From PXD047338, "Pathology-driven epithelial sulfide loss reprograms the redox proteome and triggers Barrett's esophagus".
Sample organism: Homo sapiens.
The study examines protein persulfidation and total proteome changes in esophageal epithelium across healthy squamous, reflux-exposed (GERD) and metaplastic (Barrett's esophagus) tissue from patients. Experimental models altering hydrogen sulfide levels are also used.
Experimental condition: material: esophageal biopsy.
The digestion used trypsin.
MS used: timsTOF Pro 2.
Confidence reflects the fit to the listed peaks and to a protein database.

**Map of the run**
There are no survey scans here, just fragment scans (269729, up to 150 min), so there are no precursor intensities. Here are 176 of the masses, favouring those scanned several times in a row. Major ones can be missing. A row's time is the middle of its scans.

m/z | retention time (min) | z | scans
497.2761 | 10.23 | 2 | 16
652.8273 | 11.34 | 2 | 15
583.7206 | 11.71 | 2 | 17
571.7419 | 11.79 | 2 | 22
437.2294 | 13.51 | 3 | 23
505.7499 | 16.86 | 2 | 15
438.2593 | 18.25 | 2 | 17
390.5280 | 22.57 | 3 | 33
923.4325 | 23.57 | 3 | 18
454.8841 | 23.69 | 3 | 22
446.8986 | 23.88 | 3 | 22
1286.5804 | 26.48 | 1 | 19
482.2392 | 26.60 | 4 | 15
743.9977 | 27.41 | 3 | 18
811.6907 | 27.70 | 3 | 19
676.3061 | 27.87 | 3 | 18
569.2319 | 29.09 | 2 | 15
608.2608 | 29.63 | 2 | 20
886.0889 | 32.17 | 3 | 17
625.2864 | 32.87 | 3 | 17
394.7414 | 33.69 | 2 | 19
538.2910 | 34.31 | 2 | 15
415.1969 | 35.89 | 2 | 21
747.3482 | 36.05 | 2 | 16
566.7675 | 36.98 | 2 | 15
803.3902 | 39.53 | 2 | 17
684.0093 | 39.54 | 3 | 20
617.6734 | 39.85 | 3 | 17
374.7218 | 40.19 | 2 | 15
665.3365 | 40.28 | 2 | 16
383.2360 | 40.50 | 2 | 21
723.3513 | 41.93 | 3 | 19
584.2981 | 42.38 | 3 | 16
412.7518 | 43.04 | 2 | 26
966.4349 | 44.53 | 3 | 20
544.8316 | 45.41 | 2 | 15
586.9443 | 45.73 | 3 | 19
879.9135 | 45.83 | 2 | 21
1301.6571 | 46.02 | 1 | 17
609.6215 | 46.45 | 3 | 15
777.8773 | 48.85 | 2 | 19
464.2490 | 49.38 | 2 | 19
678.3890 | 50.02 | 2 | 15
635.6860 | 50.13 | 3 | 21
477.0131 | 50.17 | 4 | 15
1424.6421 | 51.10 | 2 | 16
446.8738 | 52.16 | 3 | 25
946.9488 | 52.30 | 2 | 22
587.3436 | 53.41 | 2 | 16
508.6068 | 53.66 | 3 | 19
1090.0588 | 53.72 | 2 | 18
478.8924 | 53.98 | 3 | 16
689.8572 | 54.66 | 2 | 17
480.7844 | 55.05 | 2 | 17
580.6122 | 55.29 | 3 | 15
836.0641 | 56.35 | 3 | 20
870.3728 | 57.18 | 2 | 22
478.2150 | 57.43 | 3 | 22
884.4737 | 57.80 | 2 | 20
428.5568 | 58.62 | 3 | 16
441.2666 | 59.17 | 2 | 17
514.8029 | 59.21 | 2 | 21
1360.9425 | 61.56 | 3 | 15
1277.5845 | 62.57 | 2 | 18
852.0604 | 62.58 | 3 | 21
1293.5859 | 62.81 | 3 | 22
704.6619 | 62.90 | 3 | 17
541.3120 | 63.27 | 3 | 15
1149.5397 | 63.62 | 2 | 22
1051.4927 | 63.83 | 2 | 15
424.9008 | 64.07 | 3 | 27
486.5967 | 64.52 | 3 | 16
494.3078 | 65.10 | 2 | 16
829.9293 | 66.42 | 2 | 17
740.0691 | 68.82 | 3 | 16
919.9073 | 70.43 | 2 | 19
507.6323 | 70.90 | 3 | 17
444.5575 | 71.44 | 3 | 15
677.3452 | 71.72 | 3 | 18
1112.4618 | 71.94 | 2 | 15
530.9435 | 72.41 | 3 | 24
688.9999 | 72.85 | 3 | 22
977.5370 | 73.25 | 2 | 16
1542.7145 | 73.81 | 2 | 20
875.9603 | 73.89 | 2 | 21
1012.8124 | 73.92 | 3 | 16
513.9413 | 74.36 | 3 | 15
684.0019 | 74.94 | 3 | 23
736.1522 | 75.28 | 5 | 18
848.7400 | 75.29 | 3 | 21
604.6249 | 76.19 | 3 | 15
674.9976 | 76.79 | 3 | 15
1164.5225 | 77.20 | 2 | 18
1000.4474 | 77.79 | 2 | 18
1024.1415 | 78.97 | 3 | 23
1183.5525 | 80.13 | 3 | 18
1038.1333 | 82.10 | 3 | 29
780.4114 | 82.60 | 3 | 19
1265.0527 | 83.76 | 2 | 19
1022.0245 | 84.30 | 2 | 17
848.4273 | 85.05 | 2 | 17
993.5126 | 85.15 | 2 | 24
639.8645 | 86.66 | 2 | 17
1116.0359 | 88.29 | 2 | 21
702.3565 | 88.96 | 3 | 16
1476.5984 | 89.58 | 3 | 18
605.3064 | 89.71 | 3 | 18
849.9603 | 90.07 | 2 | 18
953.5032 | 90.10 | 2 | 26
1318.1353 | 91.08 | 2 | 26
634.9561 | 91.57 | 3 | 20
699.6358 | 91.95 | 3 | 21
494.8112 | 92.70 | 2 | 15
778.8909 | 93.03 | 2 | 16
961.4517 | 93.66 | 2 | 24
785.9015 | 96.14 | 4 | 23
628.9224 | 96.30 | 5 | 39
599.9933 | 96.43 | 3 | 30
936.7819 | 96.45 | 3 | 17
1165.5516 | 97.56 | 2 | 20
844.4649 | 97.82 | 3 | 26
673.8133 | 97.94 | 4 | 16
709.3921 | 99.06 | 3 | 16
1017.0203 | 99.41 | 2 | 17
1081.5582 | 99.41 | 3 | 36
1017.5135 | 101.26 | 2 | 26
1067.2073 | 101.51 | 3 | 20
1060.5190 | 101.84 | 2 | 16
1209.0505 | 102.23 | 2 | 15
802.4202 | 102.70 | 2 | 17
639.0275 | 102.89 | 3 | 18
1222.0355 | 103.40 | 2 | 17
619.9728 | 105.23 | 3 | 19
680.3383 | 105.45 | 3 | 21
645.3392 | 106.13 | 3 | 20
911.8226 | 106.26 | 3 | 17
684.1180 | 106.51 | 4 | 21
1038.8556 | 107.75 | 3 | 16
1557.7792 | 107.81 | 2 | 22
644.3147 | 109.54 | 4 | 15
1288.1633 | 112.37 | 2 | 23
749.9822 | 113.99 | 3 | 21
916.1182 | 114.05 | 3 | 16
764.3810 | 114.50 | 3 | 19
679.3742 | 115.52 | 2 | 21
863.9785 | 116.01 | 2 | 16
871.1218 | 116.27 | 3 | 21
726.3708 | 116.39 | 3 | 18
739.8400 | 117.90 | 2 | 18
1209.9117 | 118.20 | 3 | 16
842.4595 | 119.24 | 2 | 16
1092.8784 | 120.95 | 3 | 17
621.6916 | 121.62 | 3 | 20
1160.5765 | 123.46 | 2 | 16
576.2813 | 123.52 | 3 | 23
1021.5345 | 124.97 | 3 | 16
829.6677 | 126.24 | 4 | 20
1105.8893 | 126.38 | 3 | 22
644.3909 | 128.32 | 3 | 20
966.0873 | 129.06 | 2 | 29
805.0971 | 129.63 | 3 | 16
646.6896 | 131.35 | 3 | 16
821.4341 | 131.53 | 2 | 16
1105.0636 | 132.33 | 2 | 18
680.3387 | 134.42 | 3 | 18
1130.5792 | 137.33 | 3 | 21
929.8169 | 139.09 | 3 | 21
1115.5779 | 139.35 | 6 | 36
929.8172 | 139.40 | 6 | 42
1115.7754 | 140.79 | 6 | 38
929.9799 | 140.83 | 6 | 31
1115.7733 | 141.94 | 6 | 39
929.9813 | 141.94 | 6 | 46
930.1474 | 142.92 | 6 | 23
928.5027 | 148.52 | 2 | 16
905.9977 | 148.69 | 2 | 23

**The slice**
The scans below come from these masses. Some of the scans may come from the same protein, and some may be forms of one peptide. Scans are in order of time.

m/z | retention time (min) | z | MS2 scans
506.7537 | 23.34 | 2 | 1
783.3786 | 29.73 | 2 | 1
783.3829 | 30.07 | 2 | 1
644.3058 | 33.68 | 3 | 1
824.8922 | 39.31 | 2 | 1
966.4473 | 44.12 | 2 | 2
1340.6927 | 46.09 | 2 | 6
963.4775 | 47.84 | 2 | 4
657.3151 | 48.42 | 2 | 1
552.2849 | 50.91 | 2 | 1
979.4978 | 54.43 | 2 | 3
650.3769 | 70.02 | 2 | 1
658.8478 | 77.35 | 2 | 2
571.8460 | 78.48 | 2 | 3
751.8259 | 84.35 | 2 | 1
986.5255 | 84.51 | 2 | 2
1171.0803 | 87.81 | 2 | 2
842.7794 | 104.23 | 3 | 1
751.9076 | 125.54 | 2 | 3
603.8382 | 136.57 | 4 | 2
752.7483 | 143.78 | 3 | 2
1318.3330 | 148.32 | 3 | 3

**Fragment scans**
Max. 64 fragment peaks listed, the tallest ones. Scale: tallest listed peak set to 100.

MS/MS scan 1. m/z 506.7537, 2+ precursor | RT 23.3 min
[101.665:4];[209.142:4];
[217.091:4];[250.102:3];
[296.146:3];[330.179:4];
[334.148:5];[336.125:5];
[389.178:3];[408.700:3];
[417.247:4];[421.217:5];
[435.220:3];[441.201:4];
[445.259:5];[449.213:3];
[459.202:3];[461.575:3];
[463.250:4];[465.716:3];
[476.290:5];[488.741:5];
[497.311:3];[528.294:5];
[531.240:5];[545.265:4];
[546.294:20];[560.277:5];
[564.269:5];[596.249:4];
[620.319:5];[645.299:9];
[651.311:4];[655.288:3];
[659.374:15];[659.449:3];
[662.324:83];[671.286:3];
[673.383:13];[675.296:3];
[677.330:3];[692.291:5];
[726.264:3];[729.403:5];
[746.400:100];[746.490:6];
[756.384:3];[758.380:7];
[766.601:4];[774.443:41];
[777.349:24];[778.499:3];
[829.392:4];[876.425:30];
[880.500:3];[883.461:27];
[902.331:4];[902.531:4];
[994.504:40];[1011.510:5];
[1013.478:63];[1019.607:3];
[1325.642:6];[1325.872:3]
Explained peaks:
mz,ion
336.125,b3-H2O
417.247,y3
449.213,b4-H2O
546.294,y4
659.374,y5
746.400,y6
883.461,y7
Candidate peptides:
#1 EHSLELER (0.99)

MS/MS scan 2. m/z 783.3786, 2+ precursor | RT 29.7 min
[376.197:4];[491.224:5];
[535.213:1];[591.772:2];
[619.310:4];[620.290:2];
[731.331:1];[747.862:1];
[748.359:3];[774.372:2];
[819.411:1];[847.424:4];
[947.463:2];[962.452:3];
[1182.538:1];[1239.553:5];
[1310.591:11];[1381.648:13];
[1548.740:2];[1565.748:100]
Explained peaks:
mz,ion
376.197,y3
491.224,y4
591.772,y10 2+
619.310,y5
620.290,y11 2+
731.331,y6-NH3
747.862,y14 2+
748.359,y6
774.372,precursor-H2O 2+
847.424,y7
947.463,b10
962.452,y8
1182.538,y10
1239.553,y11
1310.591,y12
1381.648,y13
1565.748,precursor
Candidate peptides:
#1 ALAAGGYDVEKN[Deamidated]NSR (0.90)
#2 ALAAGGYDVEKNN[Deamidated]SR (0.10)
These differ only in where the modification sits.

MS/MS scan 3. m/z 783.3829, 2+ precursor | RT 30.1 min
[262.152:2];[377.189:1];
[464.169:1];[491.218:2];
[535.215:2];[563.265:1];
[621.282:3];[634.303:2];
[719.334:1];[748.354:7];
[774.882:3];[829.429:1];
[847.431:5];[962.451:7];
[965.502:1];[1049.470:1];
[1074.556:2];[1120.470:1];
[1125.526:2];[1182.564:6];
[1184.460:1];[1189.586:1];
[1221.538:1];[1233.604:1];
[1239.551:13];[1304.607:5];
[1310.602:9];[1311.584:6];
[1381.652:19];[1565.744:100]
The same precursor as scan 2 and at about the same time. A modification may sit on another residue here, which would move the fragments between the two sites. Shared peaks include that scan's y4, y6, y7, y8, y11, y12 and y13.
Explained peaks:
mz,ion
262.152,y2
491.218,y4
563.265,y9 2+
719.334,b8
748.354,y6
774.882,precursor-NH3 2+
829.429,y7-H2O
847.431,y7
962.451,y8
1125.526,y9
1189.586,b12
1221.538,y11-H2O
1239.551,y11
1304.607,b13
1310.602,y12
1381.652,y13
Candidate peptides:
#1 ALAAGGYDVEKNN[Deamidated]SR (0.98)

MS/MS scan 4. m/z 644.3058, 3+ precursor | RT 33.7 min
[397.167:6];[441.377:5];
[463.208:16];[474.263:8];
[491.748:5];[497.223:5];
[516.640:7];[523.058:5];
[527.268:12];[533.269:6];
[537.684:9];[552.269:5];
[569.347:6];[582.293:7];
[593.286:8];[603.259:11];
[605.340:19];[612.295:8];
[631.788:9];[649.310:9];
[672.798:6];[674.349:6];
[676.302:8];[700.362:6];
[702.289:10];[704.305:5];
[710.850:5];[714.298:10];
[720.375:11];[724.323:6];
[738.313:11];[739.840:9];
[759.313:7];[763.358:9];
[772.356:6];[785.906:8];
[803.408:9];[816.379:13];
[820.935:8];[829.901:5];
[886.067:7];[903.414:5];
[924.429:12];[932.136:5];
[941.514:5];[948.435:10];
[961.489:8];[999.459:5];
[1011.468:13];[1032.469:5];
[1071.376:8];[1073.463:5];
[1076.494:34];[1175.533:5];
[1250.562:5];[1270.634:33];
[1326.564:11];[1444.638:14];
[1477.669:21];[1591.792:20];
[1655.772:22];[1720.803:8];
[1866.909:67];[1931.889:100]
Explained peaks:
mz,ion
605.340,y5
631.788,y11-H2O 2+
720.375,y6
961.489,y8-H2O
1326.564,b11
1655.772,y14
Candidate peptides:
#1 M[Oxidation]KLVM[Dioxidation]EDGKMDPVAYR (0.10)
#2 M[Oxidation]KLVMEDGKM[Dioxidation]DPVAYR (0.10)
#3 MKLVM[Dioxidation]EDGKM[Oxidation]DPVAYR (0.05)
These differ only in where the modification sits.

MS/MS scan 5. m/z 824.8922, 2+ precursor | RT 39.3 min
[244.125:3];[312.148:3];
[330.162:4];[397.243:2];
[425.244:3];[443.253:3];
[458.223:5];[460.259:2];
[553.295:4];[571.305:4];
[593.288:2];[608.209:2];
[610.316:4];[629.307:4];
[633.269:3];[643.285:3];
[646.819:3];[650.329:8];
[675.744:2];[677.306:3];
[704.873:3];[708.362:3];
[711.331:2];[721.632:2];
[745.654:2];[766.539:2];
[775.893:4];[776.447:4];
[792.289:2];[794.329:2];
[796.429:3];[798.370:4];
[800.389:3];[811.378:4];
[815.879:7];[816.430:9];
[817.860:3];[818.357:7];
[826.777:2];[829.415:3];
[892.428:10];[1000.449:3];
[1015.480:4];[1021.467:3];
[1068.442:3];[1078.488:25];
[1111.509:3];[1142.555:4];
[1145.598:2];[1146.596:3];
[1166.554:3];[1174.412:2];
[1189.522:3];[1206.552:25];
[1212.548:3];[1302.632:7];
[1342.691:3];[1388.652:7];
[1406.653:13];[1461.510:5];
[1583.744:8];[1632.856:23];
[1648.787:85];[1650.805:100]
Explained peaks:
mz,ion
312.148,b3-H2O
330.162,b3
425.244,b4-H2O
443.253,b4
458.223,int(ESLQ)
553.295,b5-H2O
571.305,b5
610.316,b6-H2O
650.329,y5
815.879,precursor-H2O 2+
892.428,y7
1021.467,y8
1078.488,y9
1142.555,y10-CH4SO
1189.522,y10-NH3
1206.552,y10
1302.632,y11-NH3
1388.652,y12-H2O
1406.653,y12
1648.787,precursor
Candidate peptides:
#1 LESLQGENQM[Oxidation]LQSR (0.99)

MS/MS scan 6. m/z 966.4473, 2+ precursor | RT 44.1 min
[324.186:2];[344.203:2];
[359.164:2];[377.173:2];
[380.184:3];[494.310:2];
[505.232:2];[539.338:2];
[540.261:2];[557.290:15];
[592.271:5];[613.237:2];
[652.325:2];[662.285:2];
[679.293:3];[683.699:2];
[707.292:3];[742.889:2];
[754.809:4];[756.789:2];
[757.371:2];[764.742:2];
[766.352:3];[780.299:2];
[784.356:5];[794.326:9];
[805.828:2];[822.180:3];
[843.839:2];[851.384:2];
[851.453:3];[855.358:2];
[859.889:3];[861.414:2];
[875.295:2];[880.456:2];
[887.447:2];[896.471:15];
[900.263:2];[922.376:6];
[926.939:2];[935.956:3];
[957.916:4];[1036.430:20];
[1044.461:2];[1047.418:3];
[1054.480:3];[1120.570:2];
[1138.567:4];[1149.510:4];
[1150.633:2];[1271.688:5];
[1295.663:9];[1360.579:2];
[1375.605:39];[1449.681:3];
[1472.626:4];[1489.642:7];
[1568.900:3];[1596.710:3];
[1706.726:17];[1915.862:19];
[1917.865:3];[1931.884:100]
Explained peaks:
mz,ion
324.186,b3-H2O
359.164,y3-H2O
377.173,y3
505.232,y4
540.261,b5-NH3
557.290,b5
592.271,y5
679.293,y12-H2O 2+
707.292,y6
766.352,b7-NH3
794.326,y7
896.471,b8
922.376,y8
1036.430,y9
1120.570,b10-H2O
1138.567,b10
1149.510,y10
1375.605,y12
1472.626,y13-NH3
1489.642,y13
1931.884,precursor
Candidate peptides:
#1 LLDTNPEINQSDSQDSR (0.99)

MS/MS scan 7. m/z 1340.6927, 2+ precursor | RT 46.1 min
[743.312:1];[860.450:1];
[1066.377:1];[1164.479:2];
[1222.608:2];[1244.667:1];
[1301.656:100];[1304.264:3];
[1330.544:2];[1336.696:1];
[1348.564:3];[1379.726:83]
Explained peaks: no ion series assigned
Candidate peptides: unidentified

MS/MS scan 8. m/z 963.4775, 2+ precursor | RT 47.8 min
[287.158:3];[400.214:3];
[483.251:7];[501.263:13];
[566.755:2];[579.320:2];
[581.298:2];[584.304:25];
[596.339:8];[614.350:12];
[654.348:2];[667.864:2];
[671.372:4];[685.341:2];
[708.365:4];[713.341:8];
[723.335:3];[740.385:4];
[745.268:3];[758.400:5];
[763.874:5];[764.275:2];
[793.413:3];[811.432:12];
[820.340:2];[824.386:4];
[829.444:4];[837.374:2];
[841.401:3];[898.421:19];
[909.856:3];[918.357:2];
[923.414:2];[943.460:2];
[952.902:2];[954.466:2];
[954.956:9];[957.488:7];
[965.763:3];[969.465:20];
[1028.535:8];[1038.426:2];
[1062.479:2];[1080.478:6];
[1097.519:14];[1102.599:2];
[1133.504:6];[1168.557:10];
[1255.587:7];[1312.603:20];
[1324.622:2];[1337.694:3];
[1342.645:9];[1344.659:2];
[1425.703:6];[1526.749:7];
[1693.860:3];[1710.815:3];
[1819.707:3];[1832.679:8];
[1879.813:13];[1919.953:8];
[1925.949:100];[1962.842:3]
Explained peaks:
mz,ion
400.214,b4
483.251,b5-H2O
501.263,b5
584.304,y6
596.339,b6-H2O
614.350,b6
654.348,b7-NH3
671.372,b7
713.341,y7
740.385,b8-H2O
758.400,b8
763.874,y16 2+
811.432,b9-H2O
824.386,y8-NH3
829.444,b9
841.401,y8
898.421,y9
954.466,precursor-H2O 2+
954.956,precursor-NH3 2+
957.488,b10
969.465,y10
1028.535,b11
1080.478,y11-NH3
1097.519,y11
1168.557,y12
1255.587,y13
1312.603,y14
1342.645,b14
1425.703,y15
1526.749,y16
1693.860,y18-NH3
1925.949,precursor
Candidate peptides:
#1 TNAITLGSAQAGQEPGPGEK (0.99)

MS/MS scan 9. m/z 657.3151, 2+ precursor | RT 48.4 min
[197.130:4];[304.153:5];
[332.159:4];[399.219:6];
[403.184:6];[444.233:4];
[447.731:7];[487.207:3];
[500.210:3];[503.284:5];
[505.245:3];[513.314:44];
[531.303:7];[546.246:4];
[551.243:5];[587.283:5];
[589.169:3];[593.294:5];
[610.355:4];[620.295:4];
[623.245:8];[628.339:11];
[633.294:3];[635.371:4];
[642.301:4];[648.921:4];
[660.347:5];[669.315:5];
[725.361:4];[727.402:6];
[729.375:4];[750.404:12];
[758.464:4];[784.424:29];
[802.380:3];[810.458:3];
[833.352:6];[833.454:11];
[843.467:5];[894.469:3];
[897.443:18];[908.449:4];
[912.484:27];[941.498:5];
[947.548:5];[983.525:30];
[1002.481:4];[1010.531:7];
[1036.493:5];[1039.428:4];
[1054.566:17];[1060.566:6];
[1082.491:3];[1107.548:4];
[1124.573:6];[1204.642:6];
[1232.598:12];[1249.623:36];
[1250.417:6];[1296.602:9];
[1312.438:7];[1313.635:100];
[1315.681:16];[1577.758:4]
Explained peaks:
mz,ion
750.404,y6
833.454,y7-CH4SO
897.443,y7
1010.531,y8
1039.428,b8
1107.548,y9-NH3
1124.573,y9
Candidate peptides:
#1 [Acetyl]-M[Oxidation]NIM[Oxidation]DFNVKK (0.90)
Likely interfering peptide: M[Oxidation]LAAQGVDPGLAR, charge 2, m/z 657.85; its peaks: y5 513.314, y6 628.339, y7 727.402, y8 784.424, y9 912.484, y10 983.525, y11 1054.566

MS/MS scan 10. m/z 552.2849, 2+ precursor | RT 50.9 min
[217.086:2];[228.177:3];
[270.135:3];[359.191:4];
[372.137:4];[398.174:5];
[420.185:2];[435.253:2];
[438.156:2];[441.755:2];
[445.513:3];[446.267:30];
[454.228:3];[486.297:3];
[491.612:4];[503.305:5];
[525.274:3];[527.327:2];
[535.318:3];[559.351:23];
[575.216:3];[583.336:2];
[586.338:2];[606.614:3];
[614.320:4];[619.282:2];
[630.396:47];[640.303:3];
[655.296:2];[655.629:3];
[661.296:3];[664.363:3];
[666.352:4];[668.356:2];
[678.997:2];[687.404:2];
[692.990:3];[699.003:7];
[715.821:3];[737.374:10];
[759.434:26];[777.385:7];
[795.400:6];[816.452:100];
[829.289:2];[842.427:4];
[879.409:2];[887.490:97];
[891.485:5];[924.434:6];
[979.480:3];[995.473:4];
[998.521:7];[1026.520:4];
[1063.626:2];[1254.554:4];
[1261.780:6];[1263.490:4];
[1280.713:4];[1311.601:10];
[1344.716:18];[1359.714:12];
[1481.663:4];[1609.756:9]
Explained peaks:
mz,ion
217.086,b2
435.253,y9-H2O 2+
446.267,y4
559.351,y5
630.396,y6
640.303,b7-H2O
759.434,y7
816.452,y8
887.490,y9
998.521,y10-H2O
Candidate peptides:
#1 SEAGEALSALR (0.99)

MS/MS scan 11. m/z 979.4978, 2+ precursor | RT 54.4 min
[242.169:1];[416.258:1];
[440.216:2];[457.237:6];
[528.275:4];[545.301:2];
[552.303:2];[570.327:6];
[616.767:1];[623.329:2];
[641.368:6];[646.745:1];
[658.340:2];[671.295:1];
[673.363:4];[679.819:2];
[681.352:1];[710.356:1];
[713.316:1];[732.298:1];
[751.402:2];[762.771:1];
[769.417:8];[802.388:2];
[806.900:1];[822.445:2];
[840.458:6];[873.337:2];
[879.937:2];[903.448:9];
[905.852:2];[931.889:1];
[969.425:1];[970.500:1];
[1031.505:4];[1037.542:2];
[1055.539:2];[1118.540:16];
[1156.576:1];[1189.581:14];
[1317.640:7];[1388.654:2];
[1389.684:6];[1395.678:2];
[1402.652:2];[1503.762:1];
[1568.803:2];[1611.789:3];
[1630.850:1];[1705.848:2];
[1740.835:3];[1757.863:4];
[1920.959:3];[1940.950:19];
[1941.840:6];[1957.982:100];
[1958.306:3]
Explained peaks:
mz,ion
416.258,y3
440.216,b4-NH3
457.237,b4
528.275,y4-NH3
545.301,y4
552.303,b5-H2O
570.327,b5
641.368,b6
673.363,y5
751.402,b7-H2O
769.417,b7
802.388,y6
806.900,y14-NH3 2+
822.445,b8-H2O
840.458,b8
903.448,y7
970.500,precursor-H2O 2+
1031.505,y8
1037.542,b10-H2O
1055.539,b10
1118.540,y9
1156.576,b11
1189.581,y10
1317.640,y11
1388.654,y12
1395.678,b13-H2O
1611.789,y14-H2O
1740.835,y15-NH3
1757.863,y15
1957.982,precursor
Candidate peptides:
#1 LSQQLAQASQTEQELQR (0.99)

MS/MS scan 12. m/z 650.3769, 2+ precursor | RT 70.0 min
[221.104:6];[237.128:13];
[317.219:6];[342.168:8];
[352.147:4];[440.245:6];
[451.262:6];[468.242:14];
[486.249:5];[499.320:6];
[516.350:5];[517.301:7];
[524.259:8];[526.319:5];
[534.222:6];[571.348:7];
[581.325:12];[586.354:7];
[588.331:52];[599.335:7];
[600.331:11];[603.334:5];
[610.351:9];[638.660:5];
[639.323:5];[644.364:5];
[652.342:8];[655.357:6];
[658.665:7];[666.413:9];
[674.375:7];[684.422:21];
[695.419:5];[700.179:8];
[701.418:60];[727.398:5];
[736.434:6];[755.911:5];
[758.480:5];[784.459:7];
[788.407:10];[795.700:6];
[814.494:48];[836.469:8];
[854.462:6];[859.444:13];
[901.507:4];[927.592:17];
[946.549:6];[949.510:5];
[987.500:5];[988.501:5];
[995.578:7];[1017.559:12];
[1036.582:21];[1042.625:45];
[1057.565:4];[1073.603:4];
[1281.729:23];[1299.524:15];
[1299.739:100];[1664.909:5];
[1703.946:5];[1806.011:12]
Explained peaks:
mz,ion
317.219,y3
468.242,b4-H2O
486.249,b4
517.301,y5
571.348,a5
581.325,b5-H2O
588.331,y6
599.335,b5
701.418,y7
814.494,y8
927.592,y9
1042.625,y10
Candidate peptides:
#1 EKDLLLAAELGK (0.99)

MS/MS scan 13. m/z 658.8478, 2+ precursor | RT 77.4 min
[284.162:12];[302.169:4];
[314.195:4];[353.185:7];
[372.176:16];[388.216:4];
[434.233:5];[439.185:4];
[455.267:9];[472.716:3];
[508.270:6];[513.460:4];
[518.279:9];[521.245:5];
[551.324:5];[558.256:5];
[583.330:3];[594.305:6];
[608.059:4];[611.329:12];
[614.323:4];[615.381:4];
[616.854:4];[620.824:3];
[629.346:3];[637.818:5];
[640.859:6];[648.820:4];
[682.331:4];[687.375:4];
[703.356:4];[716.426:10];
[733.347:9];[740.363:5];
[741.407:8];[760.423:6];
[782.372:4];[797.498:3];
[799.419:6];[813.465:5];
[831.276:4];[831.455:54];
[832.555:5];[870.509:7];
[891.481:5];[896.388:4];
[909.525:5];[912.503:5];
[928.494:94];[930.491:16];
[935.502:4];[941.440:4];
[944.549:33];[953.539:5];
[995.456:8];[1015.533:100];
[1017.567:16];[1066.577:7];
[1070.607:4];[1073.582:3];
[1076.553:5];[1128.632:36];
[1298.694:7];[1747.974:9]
Explained peaks:
mz,ion
284.162,b3-H2O
302.169,b3
372.176,int(LEE)
508.270,y9 2+
518.279,y4
760.423,y6
799.419,b8
831.455,y7
912.503,b9
928.494,y8
1015.533,y9
1128.632,y10
Candidate peptides:
#1 TSLSPAEILEEK (0.99)

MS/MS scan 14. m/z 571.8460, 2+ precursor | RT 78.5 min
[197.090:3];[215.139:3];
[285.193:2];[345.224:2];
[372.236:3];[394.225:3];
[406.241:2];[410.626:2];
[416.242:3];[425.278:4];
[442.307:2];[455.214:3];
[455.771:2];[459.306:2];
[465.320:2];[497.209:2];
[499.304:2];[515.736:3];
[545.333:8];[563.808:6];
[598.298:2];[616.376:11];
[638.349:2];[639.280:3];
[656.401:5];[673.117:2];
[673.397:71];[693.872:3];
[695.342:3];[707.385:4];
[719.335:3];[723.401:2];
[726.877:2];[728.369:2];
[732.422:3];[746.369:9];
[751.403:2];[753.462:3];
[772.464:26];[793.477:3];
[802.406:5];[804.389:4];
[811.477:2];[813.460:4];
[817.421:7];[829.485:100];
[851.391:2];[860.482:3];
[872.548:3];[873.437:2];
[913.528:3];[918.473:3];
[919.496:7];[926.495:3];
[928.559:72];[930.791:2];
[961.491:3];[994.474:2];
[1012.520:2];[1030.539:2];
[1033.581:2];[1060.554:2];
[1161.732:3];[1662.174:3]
Explained peaks:
mz,ion
215.139,b2
345.224,y3
406.241,y9-H2O 2+
455.771,y10-H2O 2+
545.333,y5
616.376,y6
673.397,y7
772.464,y8
811.477,y9-H2O
829.485,y9
928.559,y10
Candidate peptides:
#1 TLVGVGASLGLR (0.99)

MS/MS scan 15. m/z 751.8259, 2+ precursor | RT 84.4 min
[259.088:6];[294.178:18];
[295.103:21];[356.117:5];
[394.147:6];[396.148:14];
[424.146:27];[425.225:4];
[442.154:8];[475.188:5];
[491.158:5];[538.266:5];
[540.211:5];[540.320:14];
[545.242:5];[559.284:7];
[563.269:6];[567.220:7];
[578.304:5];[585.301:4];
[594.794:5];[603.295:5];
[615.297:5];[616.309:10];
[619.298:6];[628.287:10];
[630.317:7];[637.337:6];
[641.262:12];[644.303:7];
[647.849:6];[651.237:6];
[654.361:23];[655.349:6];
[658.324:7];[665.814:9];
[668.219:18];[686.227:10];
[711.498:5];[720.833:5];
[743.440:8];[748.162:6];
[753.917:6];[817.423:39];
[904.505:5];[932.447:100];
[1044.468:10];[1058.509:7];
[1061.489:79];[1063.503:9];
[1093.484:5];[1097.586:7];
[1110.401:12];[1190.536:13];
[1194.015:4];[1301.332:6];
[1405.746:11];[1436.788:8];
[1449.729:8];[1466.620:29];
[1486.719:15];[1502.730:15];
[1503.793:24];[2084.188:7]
Explained peaks:
mz,ion
294.178,y2
295.103,b4-H2O
424.146,b5-H2O
442.154,b5
540.211,int(DYNF)
540.320,y4
637.337,y5-NH3
654.361,y5
668.219,b7-H2O
686.227,b7
817.423,y6
932.447,y7
1044.468,y8-NH3
1061.489,y8
1110.401,b10
1190.536,y9
Candidate peptides:
#1 GN[Ammonia-loss]GTEEDYNFVFK (0.70)

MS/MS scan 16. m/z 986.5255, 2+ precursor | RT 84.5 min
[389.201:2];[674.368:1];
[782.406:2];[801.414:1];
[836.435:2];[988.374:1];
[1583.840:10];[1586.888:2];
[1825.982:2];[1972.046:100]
Explained peaks:
mz,ion
389.201,b4
674.368,y6
1583.840,y14
1972.046,precursor
Candidate peptides:
#1 TSLSPAEILEEKEVEVAK (0.60)

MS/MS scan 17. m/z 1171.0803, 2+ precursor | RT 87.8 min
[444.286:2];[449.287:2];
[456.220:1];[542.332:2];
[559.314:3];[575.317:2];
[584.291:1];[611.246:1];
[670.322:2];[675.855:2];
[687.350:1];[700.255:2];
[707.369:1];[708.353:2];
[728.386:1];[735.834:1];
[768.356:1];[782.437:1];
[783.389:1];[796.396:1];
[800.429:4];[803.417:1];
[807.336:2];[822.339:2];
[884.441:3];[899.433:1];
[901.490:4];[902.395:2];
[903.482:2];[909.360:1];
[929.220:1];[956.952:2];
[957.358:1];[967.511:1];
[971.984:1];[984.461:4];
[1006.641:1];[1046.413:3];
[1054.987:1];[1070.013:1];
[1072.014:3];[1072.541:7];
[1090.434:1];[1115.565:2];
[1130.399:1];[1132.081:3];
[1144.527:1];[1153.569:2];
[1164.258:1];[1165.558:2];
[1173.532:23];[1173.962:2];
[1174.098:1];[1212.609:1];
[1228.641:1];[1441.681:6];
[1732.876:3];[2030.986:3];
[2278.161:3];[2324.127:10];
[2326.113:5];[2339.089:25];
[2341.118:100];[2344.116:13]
Explained peaks:
mz,ion
444.286,y4
559.314,y5
670.322,b6-NH3
687.350,b6
782.437,b7-H2O
800.429,b7
884.441,b8-NH3
901.490,b8
1072.014,y19 2+
Candidate peptides:
#1 VVLNM[Oxidation]NLTPTQGSYTFDPVTK (0.90)

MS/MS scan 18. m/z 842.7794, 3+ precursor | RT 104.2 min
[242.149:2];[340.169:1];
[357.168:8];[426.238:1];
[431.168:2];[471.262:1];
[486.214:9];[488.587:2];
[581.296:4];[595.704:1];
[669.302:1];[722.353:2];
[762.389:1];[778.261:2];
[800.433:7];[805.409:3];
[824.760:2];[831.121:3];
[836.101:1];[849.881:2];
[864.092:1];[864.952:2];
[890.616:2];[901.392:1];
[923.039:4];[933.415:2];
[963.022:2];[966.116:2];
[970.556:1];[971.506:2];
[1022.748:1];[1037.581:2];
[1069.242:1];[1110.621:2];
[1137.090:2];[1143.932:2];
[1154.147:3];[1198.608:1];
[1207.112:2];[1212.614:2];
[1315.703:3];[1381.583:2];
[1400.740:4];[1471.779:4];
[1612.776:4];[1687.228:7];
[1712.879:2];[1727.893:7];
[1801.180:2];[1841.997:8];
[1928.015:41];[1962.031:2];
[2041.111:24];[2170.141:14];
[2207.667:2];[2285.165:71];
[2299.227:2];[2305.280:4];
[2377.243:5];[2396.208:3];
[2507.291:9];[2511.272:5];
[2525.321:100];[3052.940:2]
Explained peaks:
mz,ion
242.149,b2
486.214,b4
581.296,b5-H2O
669.302,b6-NH3
762.389,y19 3+
800.433,y13 2+
1198.608,y20-NH3 2+
1207.112,y20 2+
1400.740,y11
1471.779,y12
1727.893,y14
1928.015,y16
2041.111,y17
2170.141,y18
2285.165,y19
2396.208,y20-NH3
Candidate peptides:
#1 LQDEISLQQAELQSLREELQR (0.90)

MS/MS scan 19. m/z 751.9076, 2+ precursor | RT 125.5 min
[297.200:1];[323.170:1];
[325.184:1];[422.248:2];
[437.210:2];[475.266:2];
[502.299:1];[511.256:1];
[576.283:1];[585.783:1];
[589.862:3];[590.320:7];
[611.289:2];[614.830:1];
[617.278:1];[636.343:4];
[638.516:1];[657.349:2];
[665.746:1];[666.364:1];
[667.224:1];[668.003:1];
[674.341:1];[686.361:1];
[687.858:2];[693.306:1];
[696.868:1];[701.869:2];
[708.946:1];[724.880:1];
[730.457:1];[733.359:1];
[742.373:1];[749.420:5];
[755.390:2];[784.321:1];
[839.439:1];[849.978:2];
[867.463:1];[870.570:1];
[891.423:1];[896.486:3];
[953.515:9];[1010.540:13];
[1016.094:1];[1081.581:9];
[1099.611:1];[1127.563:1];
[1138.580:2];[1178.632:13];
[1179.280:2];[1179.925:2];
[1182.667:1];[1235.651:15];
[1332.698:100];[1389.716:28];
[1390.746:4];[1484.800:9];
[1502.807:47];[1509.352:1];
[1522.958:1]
Explained peaks:
mz,ion
323.170,int(PGPA)
325.184,b4
422.248,b5
437.210,int(PGPAGG)
475.266,b6-H2O
636.343,y5
686.361,y14-H2O 2+
749.420,y6
867.463,b10
896.486,y7
953.515,y8
1010.540,y9
1081.581,y10
1178.632,y11
1235.651,y12
1332.698,y13
1389.716,y14
1502.807,precursor
Candidate peptides:
#1 LGPGPAGGFLSNLFR (0.99)

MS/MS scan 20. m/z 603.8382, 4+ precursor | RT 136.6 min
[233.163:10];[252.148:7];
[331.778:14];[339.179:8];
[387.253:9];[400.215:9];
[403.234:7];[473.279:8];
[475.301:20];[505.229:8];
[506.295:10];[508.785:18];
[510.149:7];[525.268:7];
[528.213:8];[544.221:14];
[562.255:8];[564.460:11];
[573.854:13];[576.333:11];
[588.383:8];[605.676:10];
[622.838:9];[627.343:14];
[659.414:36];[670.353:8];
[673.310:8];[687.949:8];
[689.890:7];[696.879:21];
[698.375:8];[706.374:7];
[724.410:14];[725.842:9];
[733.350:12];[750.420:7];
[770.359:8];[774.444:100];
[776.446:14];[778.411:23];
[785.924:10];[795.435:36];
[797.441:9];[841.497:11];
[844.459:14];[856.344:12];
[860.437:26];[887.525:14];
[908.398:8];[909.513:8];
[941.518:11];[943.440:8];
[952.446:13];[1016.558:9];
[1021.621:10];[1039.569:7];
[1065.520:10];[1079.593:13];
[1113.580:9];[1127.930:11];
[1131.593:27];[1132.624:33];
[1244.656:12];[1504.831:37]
Explained peaks:
mz,ion
475.301,y4
505.229,int(FIDE)
508.785,y9 2+
576.333,b11-NH3 2+
588.383,y5
622.838,y11 2+
627.343,b6
659.414,y6
689.890,b13-H2O 2+
724.410,b7
774.444,y7
778.411,b8-NH3
795.435,b8
887.525,y8
1016.558,y9
1021.621,b10
1113.580,y10-H2O
1131.593,y10
1504.831,y13
Candidate peptides:
#1 LAKENAPAIIFIDEIDAIATKR (0.99)

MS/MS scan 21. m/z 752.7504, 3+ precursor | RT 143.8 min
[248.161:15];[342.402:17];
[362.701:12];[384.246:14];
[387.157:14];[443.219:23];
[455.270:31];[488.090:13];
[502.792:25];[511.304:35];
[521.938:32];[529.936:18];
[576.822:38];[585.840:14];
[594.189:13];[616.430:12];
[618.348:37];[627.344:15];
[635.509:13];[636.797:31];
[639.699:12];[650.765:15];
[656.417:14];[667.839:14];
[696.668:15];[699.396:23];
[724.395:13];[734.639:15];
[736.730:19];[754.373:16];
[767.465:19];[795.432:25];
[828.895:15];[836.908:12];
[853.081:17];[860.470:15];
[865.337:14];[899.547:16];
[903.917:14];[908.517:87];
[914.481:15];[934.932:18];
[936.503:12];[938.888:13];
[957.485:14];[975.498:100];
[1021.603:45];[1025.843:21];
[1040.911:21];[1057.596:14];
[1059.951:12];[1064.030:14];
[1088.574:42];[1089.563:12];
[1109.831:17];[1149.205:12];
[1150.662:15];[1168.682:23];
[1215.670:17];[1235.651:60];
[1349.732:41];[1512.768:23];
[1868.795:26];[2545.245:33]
Against scan 20, the neutral mass is about 156.09 Da lighter. Shared peaks include scan 20's b6, b7, b8 and b10. Shifted by that mass: that scan's y7 to 618.348 (y6 here), y9 to 860.470 (y8 here), y10 to 975.498 (y9 here).
Explained peaks:
mz,ion
248.161,y2
362.701,b7 2+
502.792,b10-NH3 2+
511.304,b10 2+
618.348,y6
627.344,b6
724.395,b7
795.432,b8
860.470,y8
908.517,b9
957.485,y9-H2O
975.498,y9
1021.603,b10
1088.574,y10
1150.662,b11-H2O
1168.682,b11
1235.651,y11
Candidate peptides:
#1 LAKENAPAIIFIDEIDAIATK (0.99)

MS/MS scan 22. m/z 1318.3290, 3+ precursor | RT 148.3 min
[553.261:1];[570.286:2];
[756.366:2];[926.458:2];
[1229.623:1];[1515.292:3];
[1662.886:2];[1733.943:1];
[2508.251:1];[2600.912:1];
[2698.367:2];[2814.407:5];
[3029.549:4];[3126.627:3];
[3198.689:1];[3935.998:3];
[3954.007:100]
Explained peaks: no ion series assigned
Candidate peptides: unknown

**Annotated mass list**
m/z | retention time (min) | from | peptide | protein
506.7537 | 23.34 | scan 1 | EHSLELER | BICDL2
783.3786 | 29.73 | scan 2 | ALAAGGYDVEKN[Deamidated]NSR (site uncertain) | H1-5
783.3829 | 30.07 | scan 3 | ALAAGGYDVEKNN[Deamidated]SR | H1-5
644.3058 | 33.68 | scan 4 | M[Oxidation]KLVM[Dioxidation]EDGKMDPVAYR (only a guess) | QARS1, if the peptide is right
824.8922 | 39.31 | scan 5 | LESLQGENQM[Oxidation]LQSR | BICDL2
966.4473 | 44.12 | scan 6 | LLDTNPEINQSDSQDSR | TRIP12
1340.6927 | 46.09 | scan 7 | unknown | -
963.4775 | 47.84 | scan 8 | TNAITLGSAQAGQEPGPGEK | RAB25
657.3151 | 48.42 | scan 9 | [Acetyl]-M[Oxidation]NIM[Oxidation]DFNVKK | SH3GLB1
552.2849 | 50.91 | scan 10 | SEAGEALSALR | BICDL2
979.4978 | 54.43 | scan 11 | LSQQLAQASQTEQELQR | BICDL2
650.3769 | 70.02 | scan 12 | EKDLLLAAELGK | BICDL2
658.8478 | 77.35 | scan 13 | TSLSPAEILEEK | BICDL2
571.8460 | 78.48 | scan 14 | TLVGVGASLGLR | TYMP
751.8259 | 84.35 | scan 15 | GN[Ammonia-loss]GTEEDYNFVFK (uncertain) | RAB25, if the peptide is right
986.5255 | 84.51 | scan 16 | TSLSPAEILEEKEVEVAK (uncertain) | BICDL2, if the peptide is right
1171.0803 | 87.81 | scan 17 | VVLNM[Oxidation]NLTPTQGSYTFDPVTK | AP3M1
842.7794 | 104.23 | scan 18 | LQDEISLQQAELQSLREELQR | BICDL2
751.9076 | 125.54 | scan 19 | LGPGPAGGFLSNLFR | BICDL2
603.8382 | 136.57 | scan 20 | LAKENAPAIIFIDEIDAIATKR | PSMC4
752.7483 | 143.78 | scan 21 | LAKENAPAIIFIDEIDAIATK | PSMC4
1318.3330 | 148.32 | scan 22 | unknown | -

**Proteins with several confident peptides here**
- Scans 1, 5, 10, 11, 12, 13, 18 and 19: 8 peptides of BICD family-like cargo adapter 2 (BICDL2, A1A5D9). These scans cover residues 58-69, 160-176, 199-212, 250-257, 260-270, 348-359, 366-386 and 492-506 of its 508 residues. Scan 16 may belong here too.
- Scans 20 and 21: 2 peptides of 26S proteasome regulatory subunit 6B (PSMC4, P43686). These scans cover residues 253-274 of its 418 residues.